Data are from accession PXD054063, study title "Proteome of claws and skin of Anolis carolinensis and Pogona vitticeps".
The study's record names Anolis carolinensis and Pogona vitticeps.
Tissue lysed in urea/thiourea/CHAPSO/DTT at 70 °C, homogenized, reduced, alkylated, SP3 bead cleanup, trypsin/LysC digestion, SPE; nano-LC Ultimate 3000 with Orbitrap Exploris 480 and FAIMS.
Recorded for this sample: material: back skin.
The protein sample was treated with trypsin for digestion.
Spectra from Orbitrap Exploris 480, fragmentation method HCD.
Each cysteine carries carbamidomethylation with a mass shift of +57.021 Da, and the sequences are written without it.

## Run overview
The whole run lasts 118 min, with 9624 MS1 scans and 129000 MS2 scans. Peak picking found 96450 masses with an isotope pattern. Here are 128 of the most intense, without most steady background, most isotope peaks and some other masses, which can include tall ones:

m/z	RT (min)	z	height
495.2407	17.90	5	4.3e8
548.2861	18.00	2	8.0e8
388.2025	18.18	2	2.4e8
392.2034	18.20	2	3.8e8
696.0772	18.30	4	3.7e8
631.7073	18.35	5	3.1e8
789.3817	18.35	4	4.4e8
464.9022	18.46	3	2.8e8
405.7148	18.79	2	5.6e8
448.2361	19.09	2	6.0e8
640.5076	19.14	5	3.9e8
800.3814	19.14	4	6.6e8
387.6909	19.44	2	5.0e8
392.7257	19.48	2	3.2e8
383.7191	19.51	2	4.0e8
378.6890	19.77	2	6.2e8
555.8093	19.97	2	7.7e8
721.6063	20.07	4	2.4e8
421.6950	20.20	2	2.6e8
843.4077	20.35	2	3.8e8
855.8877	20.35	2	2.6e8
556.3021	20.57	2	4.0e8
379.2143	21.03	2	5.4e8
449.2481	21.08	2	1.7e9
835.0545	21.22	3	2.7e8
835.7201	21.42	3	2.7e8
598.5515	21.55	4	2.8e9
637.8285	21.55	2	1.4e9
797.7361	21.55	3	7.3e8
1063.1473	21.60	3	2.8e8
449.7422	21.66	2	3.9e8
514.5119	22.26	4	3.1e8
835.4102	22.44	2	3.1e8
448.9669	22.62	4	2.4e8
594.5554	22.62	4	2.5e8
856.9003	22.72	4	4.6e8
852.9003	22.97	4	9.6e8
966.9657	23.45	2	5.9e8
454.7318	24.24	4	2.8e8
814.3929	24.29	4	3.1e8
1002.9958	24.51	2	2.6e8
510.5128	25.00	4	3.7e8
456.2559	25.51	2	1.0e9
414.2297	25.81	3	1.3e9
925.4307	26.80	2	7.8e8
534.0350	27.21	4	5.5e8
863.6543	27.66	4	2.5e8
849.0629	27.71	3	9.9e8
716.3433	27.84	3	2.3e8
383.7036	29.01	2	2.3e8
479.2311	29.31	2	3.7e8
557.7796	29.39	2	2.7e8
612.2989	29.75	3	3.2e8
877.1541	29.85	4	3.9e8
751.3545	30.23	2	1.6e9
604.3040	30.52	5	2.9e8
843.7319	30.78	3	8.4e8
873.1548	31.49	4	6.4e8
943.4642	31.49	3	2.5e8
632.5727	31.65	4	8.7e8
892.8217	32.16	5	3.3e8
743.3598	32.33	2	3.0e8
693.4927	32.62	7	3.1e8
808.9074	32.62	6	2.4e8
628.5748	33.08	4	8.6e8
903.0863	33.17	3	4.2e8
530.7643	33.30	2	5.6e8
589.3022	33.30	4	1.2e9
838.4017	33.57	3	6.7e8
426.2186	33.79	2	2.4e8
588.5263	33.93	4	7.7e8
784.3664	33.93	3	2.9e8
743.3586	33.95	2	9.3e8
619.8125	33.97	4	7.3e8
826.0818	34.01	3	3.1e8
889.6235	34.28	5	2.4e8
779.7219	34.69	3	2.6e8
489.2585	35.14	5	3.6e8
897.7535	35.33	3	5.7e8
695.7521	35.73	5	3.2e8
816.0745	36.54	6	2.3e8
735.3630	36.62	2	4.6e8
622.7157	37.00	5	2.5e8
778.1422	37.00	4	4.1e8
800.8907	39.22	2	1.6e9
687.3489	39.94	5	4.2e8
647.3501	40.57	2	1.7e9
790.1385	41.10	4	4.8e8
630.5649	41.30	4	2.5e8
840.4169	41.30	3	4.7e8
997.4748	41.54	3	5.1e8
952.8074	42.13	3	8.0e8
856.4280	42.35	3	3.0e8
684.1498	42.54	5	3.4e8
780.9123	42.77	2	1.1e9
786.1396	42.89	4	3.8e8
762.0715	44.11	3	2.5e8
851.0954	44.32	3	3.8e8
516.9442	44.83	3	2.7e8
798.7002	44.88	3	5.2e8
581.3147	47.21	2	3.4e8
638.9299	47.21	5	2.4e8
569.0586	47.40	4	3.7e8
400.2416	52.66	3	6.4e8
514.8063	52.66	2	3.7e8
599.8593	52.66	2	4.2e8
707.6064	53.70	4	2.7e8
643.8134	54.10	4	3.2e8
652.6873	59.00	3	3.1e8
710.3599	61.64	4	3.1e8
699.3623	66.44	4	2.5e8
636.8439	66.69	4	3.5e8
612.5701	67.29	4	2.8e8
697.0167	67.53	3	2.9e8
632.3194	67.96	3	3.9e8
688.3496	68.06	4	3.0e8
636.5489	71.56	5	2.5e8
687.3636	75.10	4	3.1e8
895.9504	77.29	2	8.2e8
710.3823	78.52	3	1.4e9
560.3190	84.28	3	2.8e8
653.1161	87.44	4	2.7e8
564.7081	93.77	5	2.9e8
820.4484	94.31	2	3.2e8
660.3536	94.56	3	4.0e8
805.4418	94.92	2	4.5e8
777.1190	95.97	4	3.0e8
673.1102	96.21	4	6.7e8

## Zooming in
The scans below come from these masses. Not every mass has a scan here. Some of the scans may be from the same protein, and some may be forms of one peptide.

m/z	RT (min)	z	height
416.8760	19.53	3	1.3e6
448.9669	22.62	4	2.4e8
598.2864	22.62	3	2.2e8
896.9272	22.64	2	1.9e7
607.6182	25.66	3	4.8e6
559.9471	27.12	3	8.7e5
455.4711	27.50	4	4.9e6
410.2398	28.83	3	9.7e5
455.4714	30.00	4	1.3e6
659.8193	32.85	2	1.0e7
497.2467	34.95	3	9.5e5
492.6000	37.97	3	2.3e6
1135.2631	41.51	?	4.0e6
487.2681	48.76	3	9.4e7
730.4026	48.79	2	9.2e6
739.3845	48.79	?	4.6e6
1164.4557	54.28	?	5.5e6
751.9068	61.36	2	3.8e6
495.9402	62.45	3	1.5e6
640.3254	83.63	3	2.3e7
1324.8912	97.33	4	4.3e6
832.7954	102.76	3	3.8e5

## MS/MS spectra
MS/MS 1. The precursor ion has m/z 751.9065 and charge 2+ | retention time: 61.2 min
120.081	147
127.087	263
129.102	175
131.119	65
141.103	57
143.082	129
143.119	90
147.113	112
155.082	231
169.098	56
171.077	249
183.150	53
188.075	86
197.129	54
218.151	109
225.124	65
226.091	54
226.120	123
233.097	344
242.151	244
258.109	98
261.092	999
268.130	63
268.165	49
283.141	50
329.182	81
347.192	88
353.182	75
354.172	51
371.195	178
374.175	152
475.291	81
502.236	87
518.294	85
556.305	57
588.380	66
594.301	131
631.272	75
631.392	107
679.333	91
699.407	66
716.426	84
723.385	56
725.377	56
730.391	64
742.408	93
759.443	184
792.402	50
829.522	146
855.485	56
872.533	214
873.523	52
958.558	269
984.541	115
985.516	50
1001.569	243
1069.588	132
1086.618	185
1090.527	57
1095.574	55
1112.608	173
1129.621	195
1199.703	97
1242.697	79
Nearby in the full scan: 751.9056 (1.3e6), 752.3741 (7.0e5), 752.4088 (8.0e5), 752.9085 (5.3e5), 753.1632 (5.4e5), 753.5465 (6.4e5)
Peptide: MEIQEIQLK[Carbamyl]EAK
Confidence: 40%
Competing matches: MELQEIQLK[Carbamyl]EAK - 40%
From: Tropomyosin alpha-1 chain isoform X22 (TPM1, A0ABM5EYB5)
Annotated peaks (best match): 129.102 y1-H2O; 147.113 y1; 218.151 y2; 233.097 a2; 242.151 internal-IQ; 258.109 internal-QE; 261.092 b2; 329.182 y3-H2O; 347.192 y3; 353.182 internal-EIQ-H2O; 371.195 internal-EIQ; 374.175 b3; 502.236 b4; 518.294 y4; 556.305 y9-H2O^2; 631.272 b5; 742.408 y6-NH3; 759.443 y6; 855.485 y7-NH3; 872.533 y7; 984.541 y8-NH3; 985.516 b8; 1001.569 y8; 1112.608 y9-NH3; 1129.621 y9; 1242.697 y10

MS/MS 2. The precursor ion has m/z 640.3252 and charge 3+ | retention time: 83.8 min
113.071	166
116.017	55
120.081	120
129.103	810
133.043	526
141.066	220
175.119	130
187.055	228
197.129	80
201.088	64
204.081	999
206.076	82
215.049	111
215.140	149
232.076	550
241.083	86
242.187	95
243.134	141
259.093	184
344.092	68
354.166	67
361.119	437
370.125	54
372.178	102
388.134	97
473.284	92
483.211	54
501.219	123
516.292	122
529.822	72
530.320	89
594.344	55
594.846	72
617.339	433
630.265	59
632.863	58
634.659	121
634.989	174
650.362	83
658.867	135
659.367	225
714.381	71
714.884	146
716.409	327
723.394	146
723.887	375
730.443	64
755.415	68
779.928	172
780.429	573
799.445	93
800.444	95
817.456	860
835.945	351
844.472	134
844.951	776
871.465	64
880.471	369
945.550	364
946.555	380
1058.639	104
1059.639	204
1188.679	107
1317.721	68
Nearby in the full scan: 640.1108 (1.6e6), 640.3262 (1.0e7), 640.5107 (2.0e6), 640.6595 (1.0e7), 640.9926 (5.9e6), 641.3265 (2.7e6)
Peptide: CAELEEELKTVTNNLR
Confidence: 99%
Competing matches: none found
From: Tropomyosin alpha-1 chain isoform X22 (TPM1, A0ABM5EYB5)
Annotated peaks: 133.043 a1; 175.119 y1; 201.088 internal-AE; 204.081 a2; 215.140 internal-EL-CO; 232.076 b2; 241.083 internal-EE-H2O; 242.187 internal-LK; 243.134 internal-EL; 259.093 internal-EE; 354.166 internal-ELE-H2O; 361.119 b3; 370.125 internal-EEE-H2O; 372.178 internal-ELE; 388.134 internal-EEE; 473.284 y8^2; 501.219 internal-ELEE; 516.292 y4; 529.822 y9^2; 530.320 y9^2 13C; 594.344 y10^2; 594.846 y10^2 13C; 617.339 y5; 658.867 y11^2; 714.381 y12-H2O^2; 716.409 y6; 779.928 y13^2; 799.445 y7-H2O; 800.444 y7-H2O 13C; 817.456 y7; 835.945 y14-NH3^2; 945.550 y8; 946.555 y8 13C; 1058.639 y9

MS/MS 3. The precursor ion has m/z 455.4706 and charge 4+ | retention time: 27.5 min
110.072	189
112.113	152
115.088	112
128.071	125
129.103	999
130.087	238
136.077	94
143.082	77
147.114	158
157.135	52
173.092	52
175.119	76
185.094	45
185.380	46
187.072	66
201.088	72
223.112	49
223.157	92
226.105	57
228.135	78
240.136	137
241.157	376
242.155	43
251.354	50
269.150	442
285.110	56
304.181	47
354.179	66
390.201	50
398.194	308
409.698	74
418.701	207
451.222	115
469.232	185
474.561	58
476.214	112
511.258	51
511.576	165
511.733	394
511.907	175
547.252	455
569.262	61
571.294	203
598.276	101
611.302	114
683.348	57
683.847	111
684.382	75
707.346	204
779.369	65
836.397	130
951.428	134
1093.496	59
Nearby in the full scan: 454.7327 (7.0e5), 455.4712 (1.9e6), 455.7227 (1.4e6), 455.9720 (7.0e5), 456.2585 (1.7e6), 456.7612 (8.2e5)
Peptide: [Delta:H(2)C(2)]-LEEAEKAADESERGMK
Confidence: 85%
Competing matches: none found
From: Tropomyosin alpha-1 chain isoform X22 (TPM1, A0ABM5EYB5)
Annotated peaks: 112.113 a1; 115.088 internal-AA-CO; 129.103 y1-H2O; 130.087 y1-NH3; 143.082 internal-AA; 147.114 y1; 173.092 internal-EA-CO; 187.072 internal-AD; 201.088 internal-EA; 241.157 a2; 269.150 b2; 354.179 y6^2; 390.201 b7-H2O^2; 398.194 b3; 409.698 y7-H2O^2; 418.701 y7^2; 451.222 b4-H2O; 469.232 b4; 474.561 y13^3; 476.214 y8^2; 511.733 y9^2; 547.252 y10^2; 598.276 b5; 611.302 y11^2; 707.346 y6; 836.397 y7; 951.428 y8; 1093.496 y10

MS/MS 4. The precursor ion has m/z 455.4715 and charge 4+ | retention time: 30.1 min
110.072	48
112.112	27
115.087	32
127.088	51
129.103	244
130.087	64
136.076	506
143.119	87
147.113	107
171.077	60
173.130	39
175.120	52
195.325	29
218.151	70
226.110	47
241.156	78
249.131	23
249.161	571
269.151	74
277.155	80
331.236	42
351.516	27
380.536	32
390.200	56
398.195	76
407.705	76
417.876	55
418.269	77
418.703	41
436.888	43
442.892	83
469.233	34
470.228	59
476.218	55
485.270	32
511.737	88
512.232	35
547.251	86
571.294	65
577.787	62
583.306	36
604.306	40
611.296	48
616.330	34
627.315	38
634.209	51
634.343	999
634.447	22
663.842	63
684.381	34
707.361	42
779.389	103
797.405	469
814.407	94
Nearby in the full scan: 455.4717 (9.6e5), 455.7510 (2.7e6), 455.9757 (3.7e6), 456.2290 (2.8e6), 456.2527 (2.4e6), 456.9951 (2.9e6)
Same precursor as scan 3, but 3 min later. Shared peaks include that scan's b4, y1, y6, y7^2, y8^2, y9^2, y10^2 and y11^2.
Peptide: [Delta:H(2)C(2)]-LEEAEKAADESERGMK
Confidence: 85%
Competing matches: none found
From: Tropomyosin alpha-1 chain isoform X22 (TPM1, A0ABM5EYB5)
Annotated peaks: 112.112 a1; 129.103 y1-H2O; 130.087 y1-NH3; 147.113 y1; 241.156 a2; 269.151 b2; 390.200 b7-H2O^2; 398.195 b3; 418.703 y7^2; 469.233 b4; 476.218 y8^2; 511.737 y9^2; 547.251 y10^2; 611.296 y11^2; 707.361 y6; 779.389 b7-H2O; 797.405 b7

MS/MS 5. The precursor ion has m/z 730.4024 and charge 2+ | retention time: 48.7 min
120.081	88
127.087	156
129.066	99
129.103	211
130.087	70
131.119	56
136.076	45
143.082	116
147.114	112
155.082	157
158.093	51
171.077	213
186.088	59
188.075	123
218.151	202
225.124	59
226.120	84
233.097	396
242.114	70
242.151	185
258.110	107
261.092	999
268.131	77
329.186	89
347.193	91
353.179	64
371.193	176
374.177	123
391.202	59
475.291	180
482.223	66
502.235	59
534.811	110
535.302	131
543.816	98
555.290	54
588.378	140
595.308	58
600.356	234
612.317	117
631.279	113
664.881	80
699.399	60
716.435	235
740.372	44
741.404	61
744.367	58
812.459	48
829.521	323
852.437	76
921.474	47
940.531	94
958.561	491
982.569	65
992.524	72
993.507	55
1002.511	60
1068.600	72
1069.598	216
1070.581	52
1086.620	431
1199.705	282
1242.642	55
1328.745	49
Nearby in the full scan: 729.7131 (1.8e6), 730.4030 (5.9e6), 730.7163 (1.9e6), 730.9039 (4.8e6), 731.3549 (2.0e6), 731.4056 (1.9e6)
Peptide: MEIQEIQLKEAK
Confidence: 50%
Competing matches: MELQEIQLKEAK - 50%
From: Tropomyosin alpha-1 chain isoform X22 (TPM1, A0ABM5EYB5)
Annotated peaks (best match): 129.103 y1-H2O; 130.087 y1-NH3; 147.114 y1; 218.151 y2; 233.097 a2; 242.151 internal-IQ; 258.110 internal-QE; 261.092 b2; 329.186 y3-H2O; 347.193 y3; 371.193 internal-EIQ; 374.177 b3; 475.291 y4; 502.235 b4; 534.811 y9-H2O^2; 535.302 y9-NH3^2; 543.816 y9^2; 588.378 y5; 600.356 y10^2; 631.279 b5; 664.881 y11^2; 716.435 y6; 744.367 b6; 829.521 y7; 958.561 y8; 1068.600 y9-H2O; 1069.598 y9-NH3; 1086.620 y9; 1199.705 y10; 1242.642 b10; 1328.745 y11

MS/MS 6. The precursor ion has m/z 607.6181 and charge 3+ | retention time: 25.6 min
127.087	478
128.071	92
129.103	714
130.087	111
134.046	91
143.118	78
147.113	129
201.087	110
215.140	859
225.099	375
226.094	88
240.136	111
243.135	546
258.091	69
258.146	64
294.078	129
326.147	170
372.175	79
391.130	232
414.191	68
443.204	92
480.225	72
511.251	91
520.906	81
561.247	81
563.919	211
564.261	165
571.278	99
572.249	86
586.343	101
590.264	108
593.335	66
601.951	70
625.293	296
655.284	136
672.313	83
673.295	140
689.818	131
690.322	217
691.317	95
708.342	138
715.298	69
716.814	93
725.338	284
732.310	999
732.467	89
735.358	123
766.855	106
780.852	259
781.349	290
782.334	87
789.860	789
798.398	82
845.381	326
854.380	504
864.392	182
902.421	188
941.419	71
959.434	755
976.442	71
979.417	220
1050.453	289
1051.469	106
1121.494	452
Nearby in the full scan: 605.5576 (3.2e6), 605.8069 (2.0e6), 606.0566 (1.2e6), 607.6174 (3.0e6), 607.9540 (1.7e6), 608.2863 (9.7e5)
Peptide: LEEAEKAADES[Formyl]ERGMK
Confidence: 85%
Competing matches: none found
From: Tropomyosin alpha-1 chain isoform X22 (TPM1, A0ABM5EYB5)
Annotated peaks: 129.103 y1-H2O; 130.087 y1-NH3; 147.113 y1; 201.087 internal-EA; 215.140 a2; 240.136 internal-EK-H2O; 243.135 b2; 258.146 internal-EK; 372.175 b3; 561.247 y10^2; 572.249 b5; 601.951 p-NH3^3; 625.293 y11^2; 689.818 y12^2; 690.322 y12^2 13C; 716.814 y13-NH3^2; 725.338 y13^2; 780.852 y14-H2O^2; 781.349 y14-NH3^2; 789.860 y14^2; 845.381 y15-H2O^2; 854.380 y15^2; 864.392 y7; 979.417 y8; 1050.453 y9; 1121.494 y10

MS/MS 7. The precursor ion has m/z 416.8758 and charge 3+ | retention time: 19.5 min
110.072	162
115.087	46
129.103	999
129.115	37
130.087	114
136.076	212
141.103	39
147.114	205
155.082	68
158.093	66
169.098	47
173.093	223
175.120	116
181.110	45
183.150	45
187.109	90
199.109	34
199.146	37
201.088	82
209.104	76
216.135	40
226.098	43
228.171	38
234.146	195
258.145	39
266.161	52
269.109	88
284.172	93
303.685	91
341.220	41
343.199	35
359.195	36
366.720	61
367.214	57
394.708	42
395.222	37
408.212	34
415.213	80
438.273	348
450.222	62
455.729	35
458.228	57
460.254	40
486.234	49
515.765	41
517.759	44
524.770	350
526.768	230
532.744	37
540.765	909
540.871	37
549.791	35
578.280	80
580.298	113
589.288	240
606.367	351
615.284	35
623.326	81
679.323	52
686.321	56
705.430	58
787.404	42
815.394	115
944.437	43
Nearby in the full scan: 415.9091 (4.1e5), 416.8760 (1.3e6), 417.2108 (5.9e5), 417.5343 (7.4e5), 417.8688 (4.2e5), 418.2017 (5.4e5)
Peptide: AEERAELSESK
Confidence: 99%
Competing matches: none found
From: Tropomyosin alpha-1 chain isoform X22 (TPM1, A0ABM5EYB5)
Annotated peaks: 129.103 y1-H2O; 129.115 immonium R; 130.087 y1-NH3; 147.114 y1; 173.093 a2; 201.088 b2; 216.135 y2-H2O; 234.146 y2; 450.222 y4; 486.234 b4; 515.765 y9-H2O^2; 524.770 y9^2; 589.288 y10^2; 686.321 b6
Looks chimeric with: KVPAPPPK (2+, m/z 417.27): 228.171 b2; 341.220 y3; 438.273 y4; 606.367 y6; 705.430 y7

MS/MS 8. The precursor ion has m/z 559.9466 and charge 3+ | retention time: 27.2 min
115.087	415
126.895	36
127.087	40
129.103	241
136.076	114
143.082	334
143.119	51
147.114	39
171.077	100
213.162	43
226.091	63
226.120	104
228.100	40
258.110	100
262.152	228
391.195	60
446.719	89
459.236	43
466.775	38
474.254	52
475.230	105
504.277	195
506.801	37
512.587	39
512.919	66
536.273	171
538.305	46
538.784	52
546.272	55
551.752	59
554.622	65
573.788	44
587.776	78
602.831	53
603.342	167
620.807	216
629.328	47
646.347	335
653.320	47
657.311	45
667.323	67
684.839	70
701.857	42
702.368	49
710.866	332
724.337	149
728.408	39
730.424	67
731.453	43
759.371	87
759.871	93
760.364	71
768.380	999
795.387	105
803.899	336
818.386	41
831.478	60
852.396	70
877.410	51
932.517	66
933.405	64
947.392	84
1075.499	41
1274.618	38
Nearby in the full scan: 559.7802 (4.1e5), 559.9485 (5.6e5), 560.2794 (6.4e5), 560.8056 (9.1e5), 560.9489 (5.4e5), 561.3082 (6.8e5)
Peptide: AADESERGMKVIESR
Confidence: 99%
Competing matches: none found
From: Tropomyosin alpha-1 chain isoform X22 (TPM1, A0ABM5EYB5)
Annotated peaks: 115.087 a2; 143.082 b2; 213.162 internal-VI; 258.110 b3; 262.152 y2; 391.195 y3; 504.277 y4; 512.587 y13^3; 512.919 y13^3 13C; 538.305 y9^2; 587.776 b11^2; 602.831 y10^2; 603.342 y5; 646.347 y11^2; 701.857 y12-H2O^2; 710.866 y12^2; 731.453 y6; 759.371 y13-H2O^2; 759.871 y13-NH3^2; 768.380 y13^2; 795.387 y14-NH3^2; 803.899 y14^2; 947.392 b9; 1075.499 b10

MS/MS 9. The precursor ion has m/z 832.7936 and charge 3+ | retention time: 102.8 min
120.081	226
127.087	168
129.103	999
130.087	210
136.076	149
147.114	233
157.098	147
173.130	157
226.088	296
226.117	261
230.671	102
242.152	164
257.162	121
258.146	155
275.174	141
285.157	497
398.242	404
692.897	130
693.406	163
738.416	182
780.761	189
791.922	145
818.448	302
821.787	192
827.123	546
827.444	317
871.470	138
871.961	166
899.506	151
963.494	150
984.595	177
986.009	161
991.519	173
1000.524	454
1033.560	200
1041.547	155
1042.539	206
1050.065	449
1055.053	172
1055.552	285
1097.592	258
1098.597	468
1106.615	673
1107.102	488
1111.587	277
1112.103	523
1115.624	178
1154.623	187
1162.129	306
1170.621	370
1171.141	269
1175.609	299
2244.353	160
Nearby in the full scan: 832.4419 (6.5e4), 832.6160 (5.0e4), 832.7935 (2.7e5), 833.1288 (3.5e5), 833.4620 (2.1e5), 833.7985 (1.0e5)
Peptide: [Carbamyl]-IQLVEEELDRAQERLATALQK
Confidence: 35%
Competing matches: none found
From: Tropomyosin alpha-1 chain isoform X22 (TPM1, A0ABM5EYB5), if the peptide is right
Annotated peaks: 129.103 a1; 130.087 y1-NH3; 147.114 y1; 157.098 b1; 242.152 internal-QL; 257.162 a2; 258.146 y2-NH3; 275.174 y2; 285.157 b2; 398.242 b3; 692.897 y12^2; 780.761 y20^3; 827.123 p-NH3^3; 871.470 y15^2; 991.519 y17-H2O^2; 1000.524 y17^2; 1041.547 y18-NH3^2; 1050.065 y18^2; 1055.053 b18^2; 1055.552 b18^2 13C; 1097.592 y19-H2O^2; 1106.615 y19^2; 1111.587 b19^2; 1162.129 y20-NH3^2; 1170.621 y20^2; 1175.609 b20^2

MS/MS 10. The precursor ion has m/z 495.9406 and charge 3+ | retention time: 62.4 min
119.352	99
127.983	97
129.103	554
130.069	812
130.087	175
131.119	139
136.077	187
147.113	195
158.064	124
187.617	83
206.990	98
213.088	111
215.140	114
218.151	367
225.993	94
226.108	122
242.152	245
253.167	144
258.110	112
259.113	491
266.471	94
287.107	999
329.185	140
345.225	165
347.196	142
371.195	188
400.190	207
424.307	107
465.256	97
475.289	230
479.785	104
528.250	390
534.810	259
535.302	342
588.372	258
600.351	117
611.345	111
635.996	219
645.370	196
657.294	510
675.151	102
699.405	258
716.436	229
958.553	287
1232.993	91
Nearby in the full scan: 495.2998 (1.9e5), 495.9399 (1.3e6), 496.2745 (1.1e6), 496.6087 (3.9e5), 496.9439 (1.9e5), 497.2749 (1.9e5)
Peptide: [Delta:H(2)C(2)]-MEIQEIQLKEAK
Confidence: 45%
Competing matches: [Delta:H(2)C(2)]-MELQEIQLKEAK - 45%
From: Tropomyosin alpha-1 chain isoform X22 (TPM1, A0ABM5EYB5)
Annotated peaks (best match): 129.103 y1-H2O; 130.069 a1; 130.087 y1-NH3; 147.113 y1; 158.064 b1; 218.151 y2; 242.152 internal-IQ; 258.110 internal-QE; 259.113 a2; 287.107 b2; 329.185 y3-H2O; 347.196 y3; 371.195 internal-EIQ; 400.190 b3; 475.289 y4; 479.785 y8^2; 528.250 b4; 534.810 y9-H2O^2; 535.302 y9-NH3^2; 588.372 y5; 600.351 y10^2; 657.294 b5; 699.405 y6-NH3; 716.436 y6; 958.553 y8

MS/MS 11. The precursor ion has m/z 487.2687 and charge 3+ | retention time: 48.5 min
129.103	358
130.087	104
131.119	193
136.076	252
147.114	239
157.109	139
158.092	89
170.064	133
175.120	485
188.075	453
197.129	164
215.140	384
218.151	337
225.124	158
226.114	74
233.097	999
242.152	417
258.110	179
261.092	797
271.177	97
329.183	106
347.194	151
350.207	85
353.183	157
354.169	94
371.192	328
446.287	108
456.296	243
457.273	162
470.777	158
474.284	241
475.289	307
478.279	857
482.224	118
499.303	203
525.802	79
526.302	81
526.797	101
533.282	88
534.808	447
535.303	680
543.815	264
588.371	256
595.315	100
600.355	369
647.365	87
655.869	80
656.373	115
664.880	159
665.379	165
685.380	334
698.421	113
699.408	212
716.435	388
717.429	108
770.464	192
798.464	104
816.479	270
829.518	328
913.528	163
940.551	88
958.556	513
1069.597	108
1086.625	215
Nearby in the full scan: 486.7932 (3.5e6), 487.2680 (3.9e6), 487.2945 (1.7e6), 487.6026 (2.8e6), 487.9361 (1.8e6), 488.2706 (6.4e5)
Peptide: MEIQEIQLKEAK
Confidence: 50%
Competing matches: MELQEIQLKEAK - 50%
From: Tropomyosin alpha-1 chain isoform X22 (TPM1, A0ABM5EYB5)
Annotated peaks (best match): 129.103 y1-H2O; 130.087 y1-NH3; 147.114 y1; 218.151 y2; 233.097 a2; 242.152 internal-IQ; 258.110 internal-QE; 261.092 b2; 329.183 y3-H2O; 347.194 y3; 350.207 y6-NH3^2; 353.183 internal-EIQ-H2O; 371.192 internal-EIQ; 457.273 y4-H2O; 470.777 y8-H2O^2; 475.289 y4; 534.808 y9-H2O^2; 535.303 y9-NH3^2; 543.815 y9^2; 588.371 y5; 600.355 y10^2; 655.869 y11-H2O^2; 656.373 y11-H2O^2 13C; 664.880 y11^2; 665.379 y11^2 13C; 698.421 y6-H2O; 699.408 y6-NH3; 716.435 y6; 829.518 y7; 940.551 y8-H2O; 958.556 y8; 1069.597 y9-NH3; 1086.625 y9

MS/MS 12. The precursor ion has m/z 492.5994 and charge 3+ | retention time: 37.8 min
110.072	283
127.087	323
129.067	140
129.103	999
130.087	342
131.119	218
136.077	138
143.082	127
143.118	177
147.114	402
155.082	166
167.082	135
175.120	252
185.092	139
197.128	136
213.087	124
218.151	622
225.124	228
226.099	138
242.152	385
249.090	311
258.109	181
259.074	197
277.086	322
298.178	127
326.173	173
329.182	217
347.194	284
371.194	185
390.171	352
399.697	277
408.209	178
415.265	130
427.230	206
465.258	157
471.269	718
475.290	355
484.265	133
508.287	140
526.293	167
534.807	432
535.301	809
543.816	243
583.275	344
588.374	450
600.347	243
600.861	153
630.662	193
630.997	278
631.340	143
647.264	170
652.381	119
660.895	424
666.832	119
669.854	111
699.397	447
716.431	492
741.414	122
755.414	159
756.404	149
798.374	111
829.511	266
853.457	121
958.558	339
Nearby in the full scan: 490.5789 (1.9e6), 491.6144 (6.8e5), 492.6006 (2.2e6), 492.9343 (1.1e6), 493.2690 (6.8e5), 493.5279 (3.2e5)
Peptide: M[Oxidation]EIQEIQLKEAK
Confidence: 50%
Competing matches: M[Oxidation]ELQEIQLKEAK - 50%
From: Tropomyosin alpha-1 chain isoform X22 (TPM1, A0ABM5EYB5)
Annotated peaks (best match): 129.103 y1-H2O; 130.087 y1-NH3; 147.114 y1; 213.087 b2-CH4SO; 218.151 y2; 242.152 internal-IQ; 249.090 a2; 258.109 internal-QE; 259.074 b2-H2O; 277.086 b2; 326.173 b3-CH4SO; 329.182 y3-H2O; 347.194 y3; 371.194 internal-EIQ; 390.171 b3; 415.265 y7^2; 471.269 y8-NH3^2; 475.290 y4; 534.807 y9-H2O^2; 535.301 y9-NH3^2; 543.816 y9^2; 583.275 b5-CH4SO; 588.374 y5; 600.347 y10^2; 647.264 b5; 699.397 y6-NH3; 716.431 y6; 829.511 y7; 958.558 y8

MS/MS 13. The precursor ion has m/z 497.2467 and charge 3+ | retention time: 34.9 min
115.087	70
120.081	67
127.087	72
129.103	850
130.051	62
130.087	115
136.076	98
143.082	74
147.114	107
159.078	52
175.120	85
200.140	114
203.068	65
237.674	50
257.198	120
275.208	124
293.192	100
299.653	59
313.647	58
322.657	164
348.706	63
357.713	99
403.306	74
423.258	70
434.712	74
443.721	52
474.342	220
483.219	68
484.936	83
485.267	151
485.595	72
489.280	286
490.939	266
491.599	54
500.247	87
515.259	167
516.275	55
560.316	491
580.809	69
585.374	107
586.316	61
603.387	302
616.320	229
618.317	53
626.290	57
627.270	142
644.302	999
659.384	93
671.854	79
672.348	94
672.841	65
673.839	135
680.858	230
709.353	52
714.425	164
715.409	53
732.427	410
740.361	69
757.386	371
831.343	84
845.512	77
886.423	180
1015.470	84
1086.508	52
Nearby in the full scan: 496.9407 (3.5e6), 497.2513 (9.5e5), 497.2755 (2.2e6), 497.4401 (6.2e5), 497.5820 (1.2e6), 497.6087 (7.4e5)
Peptide: unknown

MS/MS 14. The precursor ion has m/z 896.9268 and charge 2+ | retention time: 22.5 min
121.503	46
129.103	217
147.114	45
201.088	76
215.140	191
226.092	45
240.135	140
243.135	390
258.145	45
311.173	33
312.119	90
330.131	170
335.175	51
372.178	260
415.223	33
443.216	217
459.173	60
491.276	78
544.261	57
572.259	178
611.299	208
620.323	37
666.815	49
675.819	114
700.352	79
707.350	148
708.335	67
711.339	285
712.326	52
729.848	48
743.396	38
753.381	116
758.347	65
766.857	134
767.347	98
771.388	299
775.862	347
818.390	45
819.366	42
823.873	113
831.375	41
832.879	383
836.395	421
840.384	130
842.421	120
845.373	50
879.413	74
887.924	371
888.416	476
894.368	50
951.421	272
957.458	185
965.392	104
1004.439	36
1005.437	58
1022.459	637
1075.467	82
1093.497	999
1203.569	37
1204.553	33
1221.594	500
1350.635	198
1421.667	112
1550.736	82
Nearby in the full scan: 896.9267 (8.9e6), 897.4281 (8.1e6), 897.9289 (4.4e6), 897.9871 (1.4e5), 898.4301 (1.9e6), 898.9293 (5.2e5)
Against scan 3, this peptide measures about 26.01 Da lighter. Shared peaks include scan 3's y1, y6, y7, y8, y10 and y11^2. Shifted by that mass: scan 3's b2 to 243.135, b3 to 372.178, b4 to 443.216, b5 to 572.259.
Peptide: LEEAEKAADESERGMK
Confidence: 99%
Competing matches: none found
From: Tropomyosin alpha-1 chain isoform X22 (TPM1, A0ABM5EYB5)
Annotated peaks: 129.103 y1-H2O; 147.114 y1; 201.088 internal-EA; 215.140 a2; 240.135 internal-EK-H2O; 243.135 b2; 258.145 internal-EK; 312.119 internal-EEA-H2O; 330.131 internal-EEA; 335.175 y3; 372.178 b3; 415.223 a4; 443.216 b4; 459.173 internal-EEAE; 491.276 y4; 544.261 a5; 572.259 b5; 611.299 y11^2; 620.323 y5; 666.815 y12-H2O^2; 675.819 y12^2; 700.352 b6; 707.350 y6; 711.339 y13^2; 729.848 b13^2; 743.396 a7; 753.381 b7-H2O; 758.347 b14^2; 766.857 y14-H2O^2; 767.347 y14-NH3^2; 771.388 b7; 775.862 y14^2; 818.390 y7-H2O; 819.366 y7-NH3; 823.873 b15^2; 831.375 y15-H2O^2; 836.395 y7; 840.384 y15^2; 842.421 b8; 887.924 p-H2O^2; 888.416 p-NH3^2; 951.421 y8; 957.458 b9; 1004.439 y9-H2O; 1005.437 y9-NH3; 1022.459 y9; 1093.497 y10; 1203.569 y11-H2O; 1204.553 y11-NH3; 1221.594 y11; 1350.635 y12; 1421.667 y13

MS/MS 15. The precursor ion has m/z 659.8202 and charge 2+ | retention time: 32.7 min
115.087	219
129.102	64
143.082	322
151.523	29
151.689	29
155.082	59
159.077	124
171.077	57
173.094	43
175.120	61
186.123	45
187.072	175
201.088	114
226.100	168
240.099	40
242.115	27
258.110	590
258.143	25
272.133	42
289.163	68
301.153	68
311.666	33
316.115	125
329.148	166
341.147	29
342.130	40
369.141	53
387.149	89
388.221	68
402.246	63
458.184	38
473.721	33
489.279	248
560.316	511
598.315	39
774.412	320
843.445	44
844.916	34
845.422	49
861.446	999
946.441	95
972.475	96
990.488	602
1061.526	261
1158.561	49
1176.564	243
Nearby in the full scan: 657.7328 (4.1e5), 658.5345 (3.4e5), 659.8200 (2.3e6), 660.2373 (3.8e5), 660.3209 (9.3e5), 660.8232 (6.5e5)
Peptide: AADAESDVASLNR
Confidence: 99%
Competing matches: none found
From: Tropomyosin alpha-1 chain isoform X22 (TPM1, A0ABM5EYB5)
Annotated peaks: 115.087 a2; 143.082 b2; 159.077 internal-AS; 173.094 internal-AE-CO; 175.120 y1; 187.072 internal-AD; 201.088 internal-AE; 240.099 b3-H2O; 258.110 b3; 258.143 internal-VAS; 272.133 y2-NH3; 289.163 y2; 301.153 a4; 316.115 internal-DAE; 329.148 b4; 387.149 internal-ADAE; 402.246 y3; 458.184 b5; 489.279 y4; 560.316 y5; 774.412 y7; 861.446 y8; 972.475 y9-H2O; 990.488 y9; 1061.526 y10; 1176.564 y11

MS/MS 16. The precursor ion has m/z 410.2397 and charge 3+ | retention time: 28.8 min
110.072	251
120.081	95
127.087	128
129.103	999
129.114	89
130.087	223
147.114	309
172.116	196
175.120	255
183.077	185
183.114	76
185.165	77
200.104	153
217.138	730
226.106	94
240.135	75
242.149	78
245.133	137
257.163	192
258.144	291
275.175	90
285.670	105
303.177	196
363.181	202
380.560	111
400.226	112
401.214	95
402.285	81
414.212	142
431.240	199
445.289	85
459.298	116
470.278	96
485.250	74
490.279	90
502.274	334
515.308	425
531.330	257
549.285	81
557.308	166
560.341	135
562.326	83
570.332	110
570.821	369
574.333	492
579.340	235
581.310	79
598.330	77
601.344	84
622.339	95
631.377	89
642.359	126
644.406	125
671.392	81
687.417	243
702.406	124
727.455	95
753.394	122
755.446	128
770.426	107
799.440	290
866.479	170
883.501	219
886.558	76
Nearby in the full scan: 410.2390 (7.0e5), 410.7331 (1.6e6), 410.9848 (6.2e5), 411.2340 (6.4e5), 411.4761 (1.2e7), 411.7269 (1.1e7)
Peptide: AQERLATALQK
Confidence: 99%
Competing matches: none found
From: Tropomyosin alpha-1 chain isoform X22 (TPM1, A0ABM5EYB5)
Annotated peaks: 129.103 y1-H2O; 129.114 immonium R; 130.087 y1-NH3; 147.114 y1; 183.077 b2-NH3; 200.104 b2; 257.163 y2-H2O; 258.144 y2-NH3; 275.175 y2; 414.212 internal-QER; 459.298 y4; 470.278 internal-ERLA; 485.250 b4; 515.308 y9^2; 560.341 y5; 570.332 y10-H2O^2; 570.821 y10-NH3^2; 579.340 y10^2; 581.310 b5-NH3; 598.330 b5; 631.377 y6; 753.394 b7-NH3; 770.426 b7

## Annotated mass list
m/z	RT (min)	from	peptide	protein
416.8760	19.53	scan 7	AEERAELSESK	TPM1
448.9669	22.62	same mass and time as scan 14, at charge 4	LEEAEKAADESERGMK	TPM1
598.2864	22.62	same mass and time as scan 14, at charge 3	LEEAEKAADESERGMK	TPM1
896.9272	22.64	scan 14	LEEAEKAADESERGMK	TPM1
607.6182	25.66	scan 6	LEEAEKAADES[Formyl]ERGMK	TPM1
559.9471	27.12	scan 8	AADESERGMKVIESR	TPM1
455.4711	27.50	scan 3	[Delta:H(2)C(2)]-LEEAEKAADESERGMK	TPM1
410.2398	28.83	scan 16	AQERLATALQK	TPM1
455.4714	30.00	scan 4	[Delta:H(2)C(2)]-LEEAEKAADESERGMK	TPM1
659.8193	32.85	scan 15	AADAESDVASLNR	TPM1
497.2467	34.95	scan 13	unknown	-
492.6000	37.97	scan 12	M[Oxidation]EIQEIQLKEAK (I or L uncertain)	TPM1
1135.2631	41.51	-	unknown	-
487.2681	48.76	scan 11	MEIQEIQLKEAK (I or L uncertain)	TPM1
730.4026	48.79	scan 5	MEIQEIQLKEAK (I or L uncertain)	TPM1
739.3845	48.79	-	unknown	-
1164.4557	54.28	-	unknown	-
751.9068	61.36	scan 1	MEIQEIQLK[Carbamyl]EAK (I or L uncertain)	TPM1
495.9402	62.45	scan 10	[Delta:H(2)C(2)]-MEIQEIQLKEAK (I or L uncertain)	TPM1
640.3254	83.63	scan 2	CAELEEELKTVTNNLR	TPM1
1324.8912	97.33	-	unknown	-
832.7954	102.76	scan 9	[Carbamyl]-IQLVEEELDRAQERLATALQK (only a guess)	TPM1, if the peptide is right

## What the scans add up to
- Scans 1, 2, 3, 4, 5, 6, 7, 8, 10, 11, 12, 14, 15 and 16: 7 peptides of Tropomyosin alpha-1 chain isoform X22 (TPM1, A0ABM5EYB5). These scans cover residues 78-90, 102-133, 141-152 and 179-205 of its 334 residues. Scan 9 may belong here too.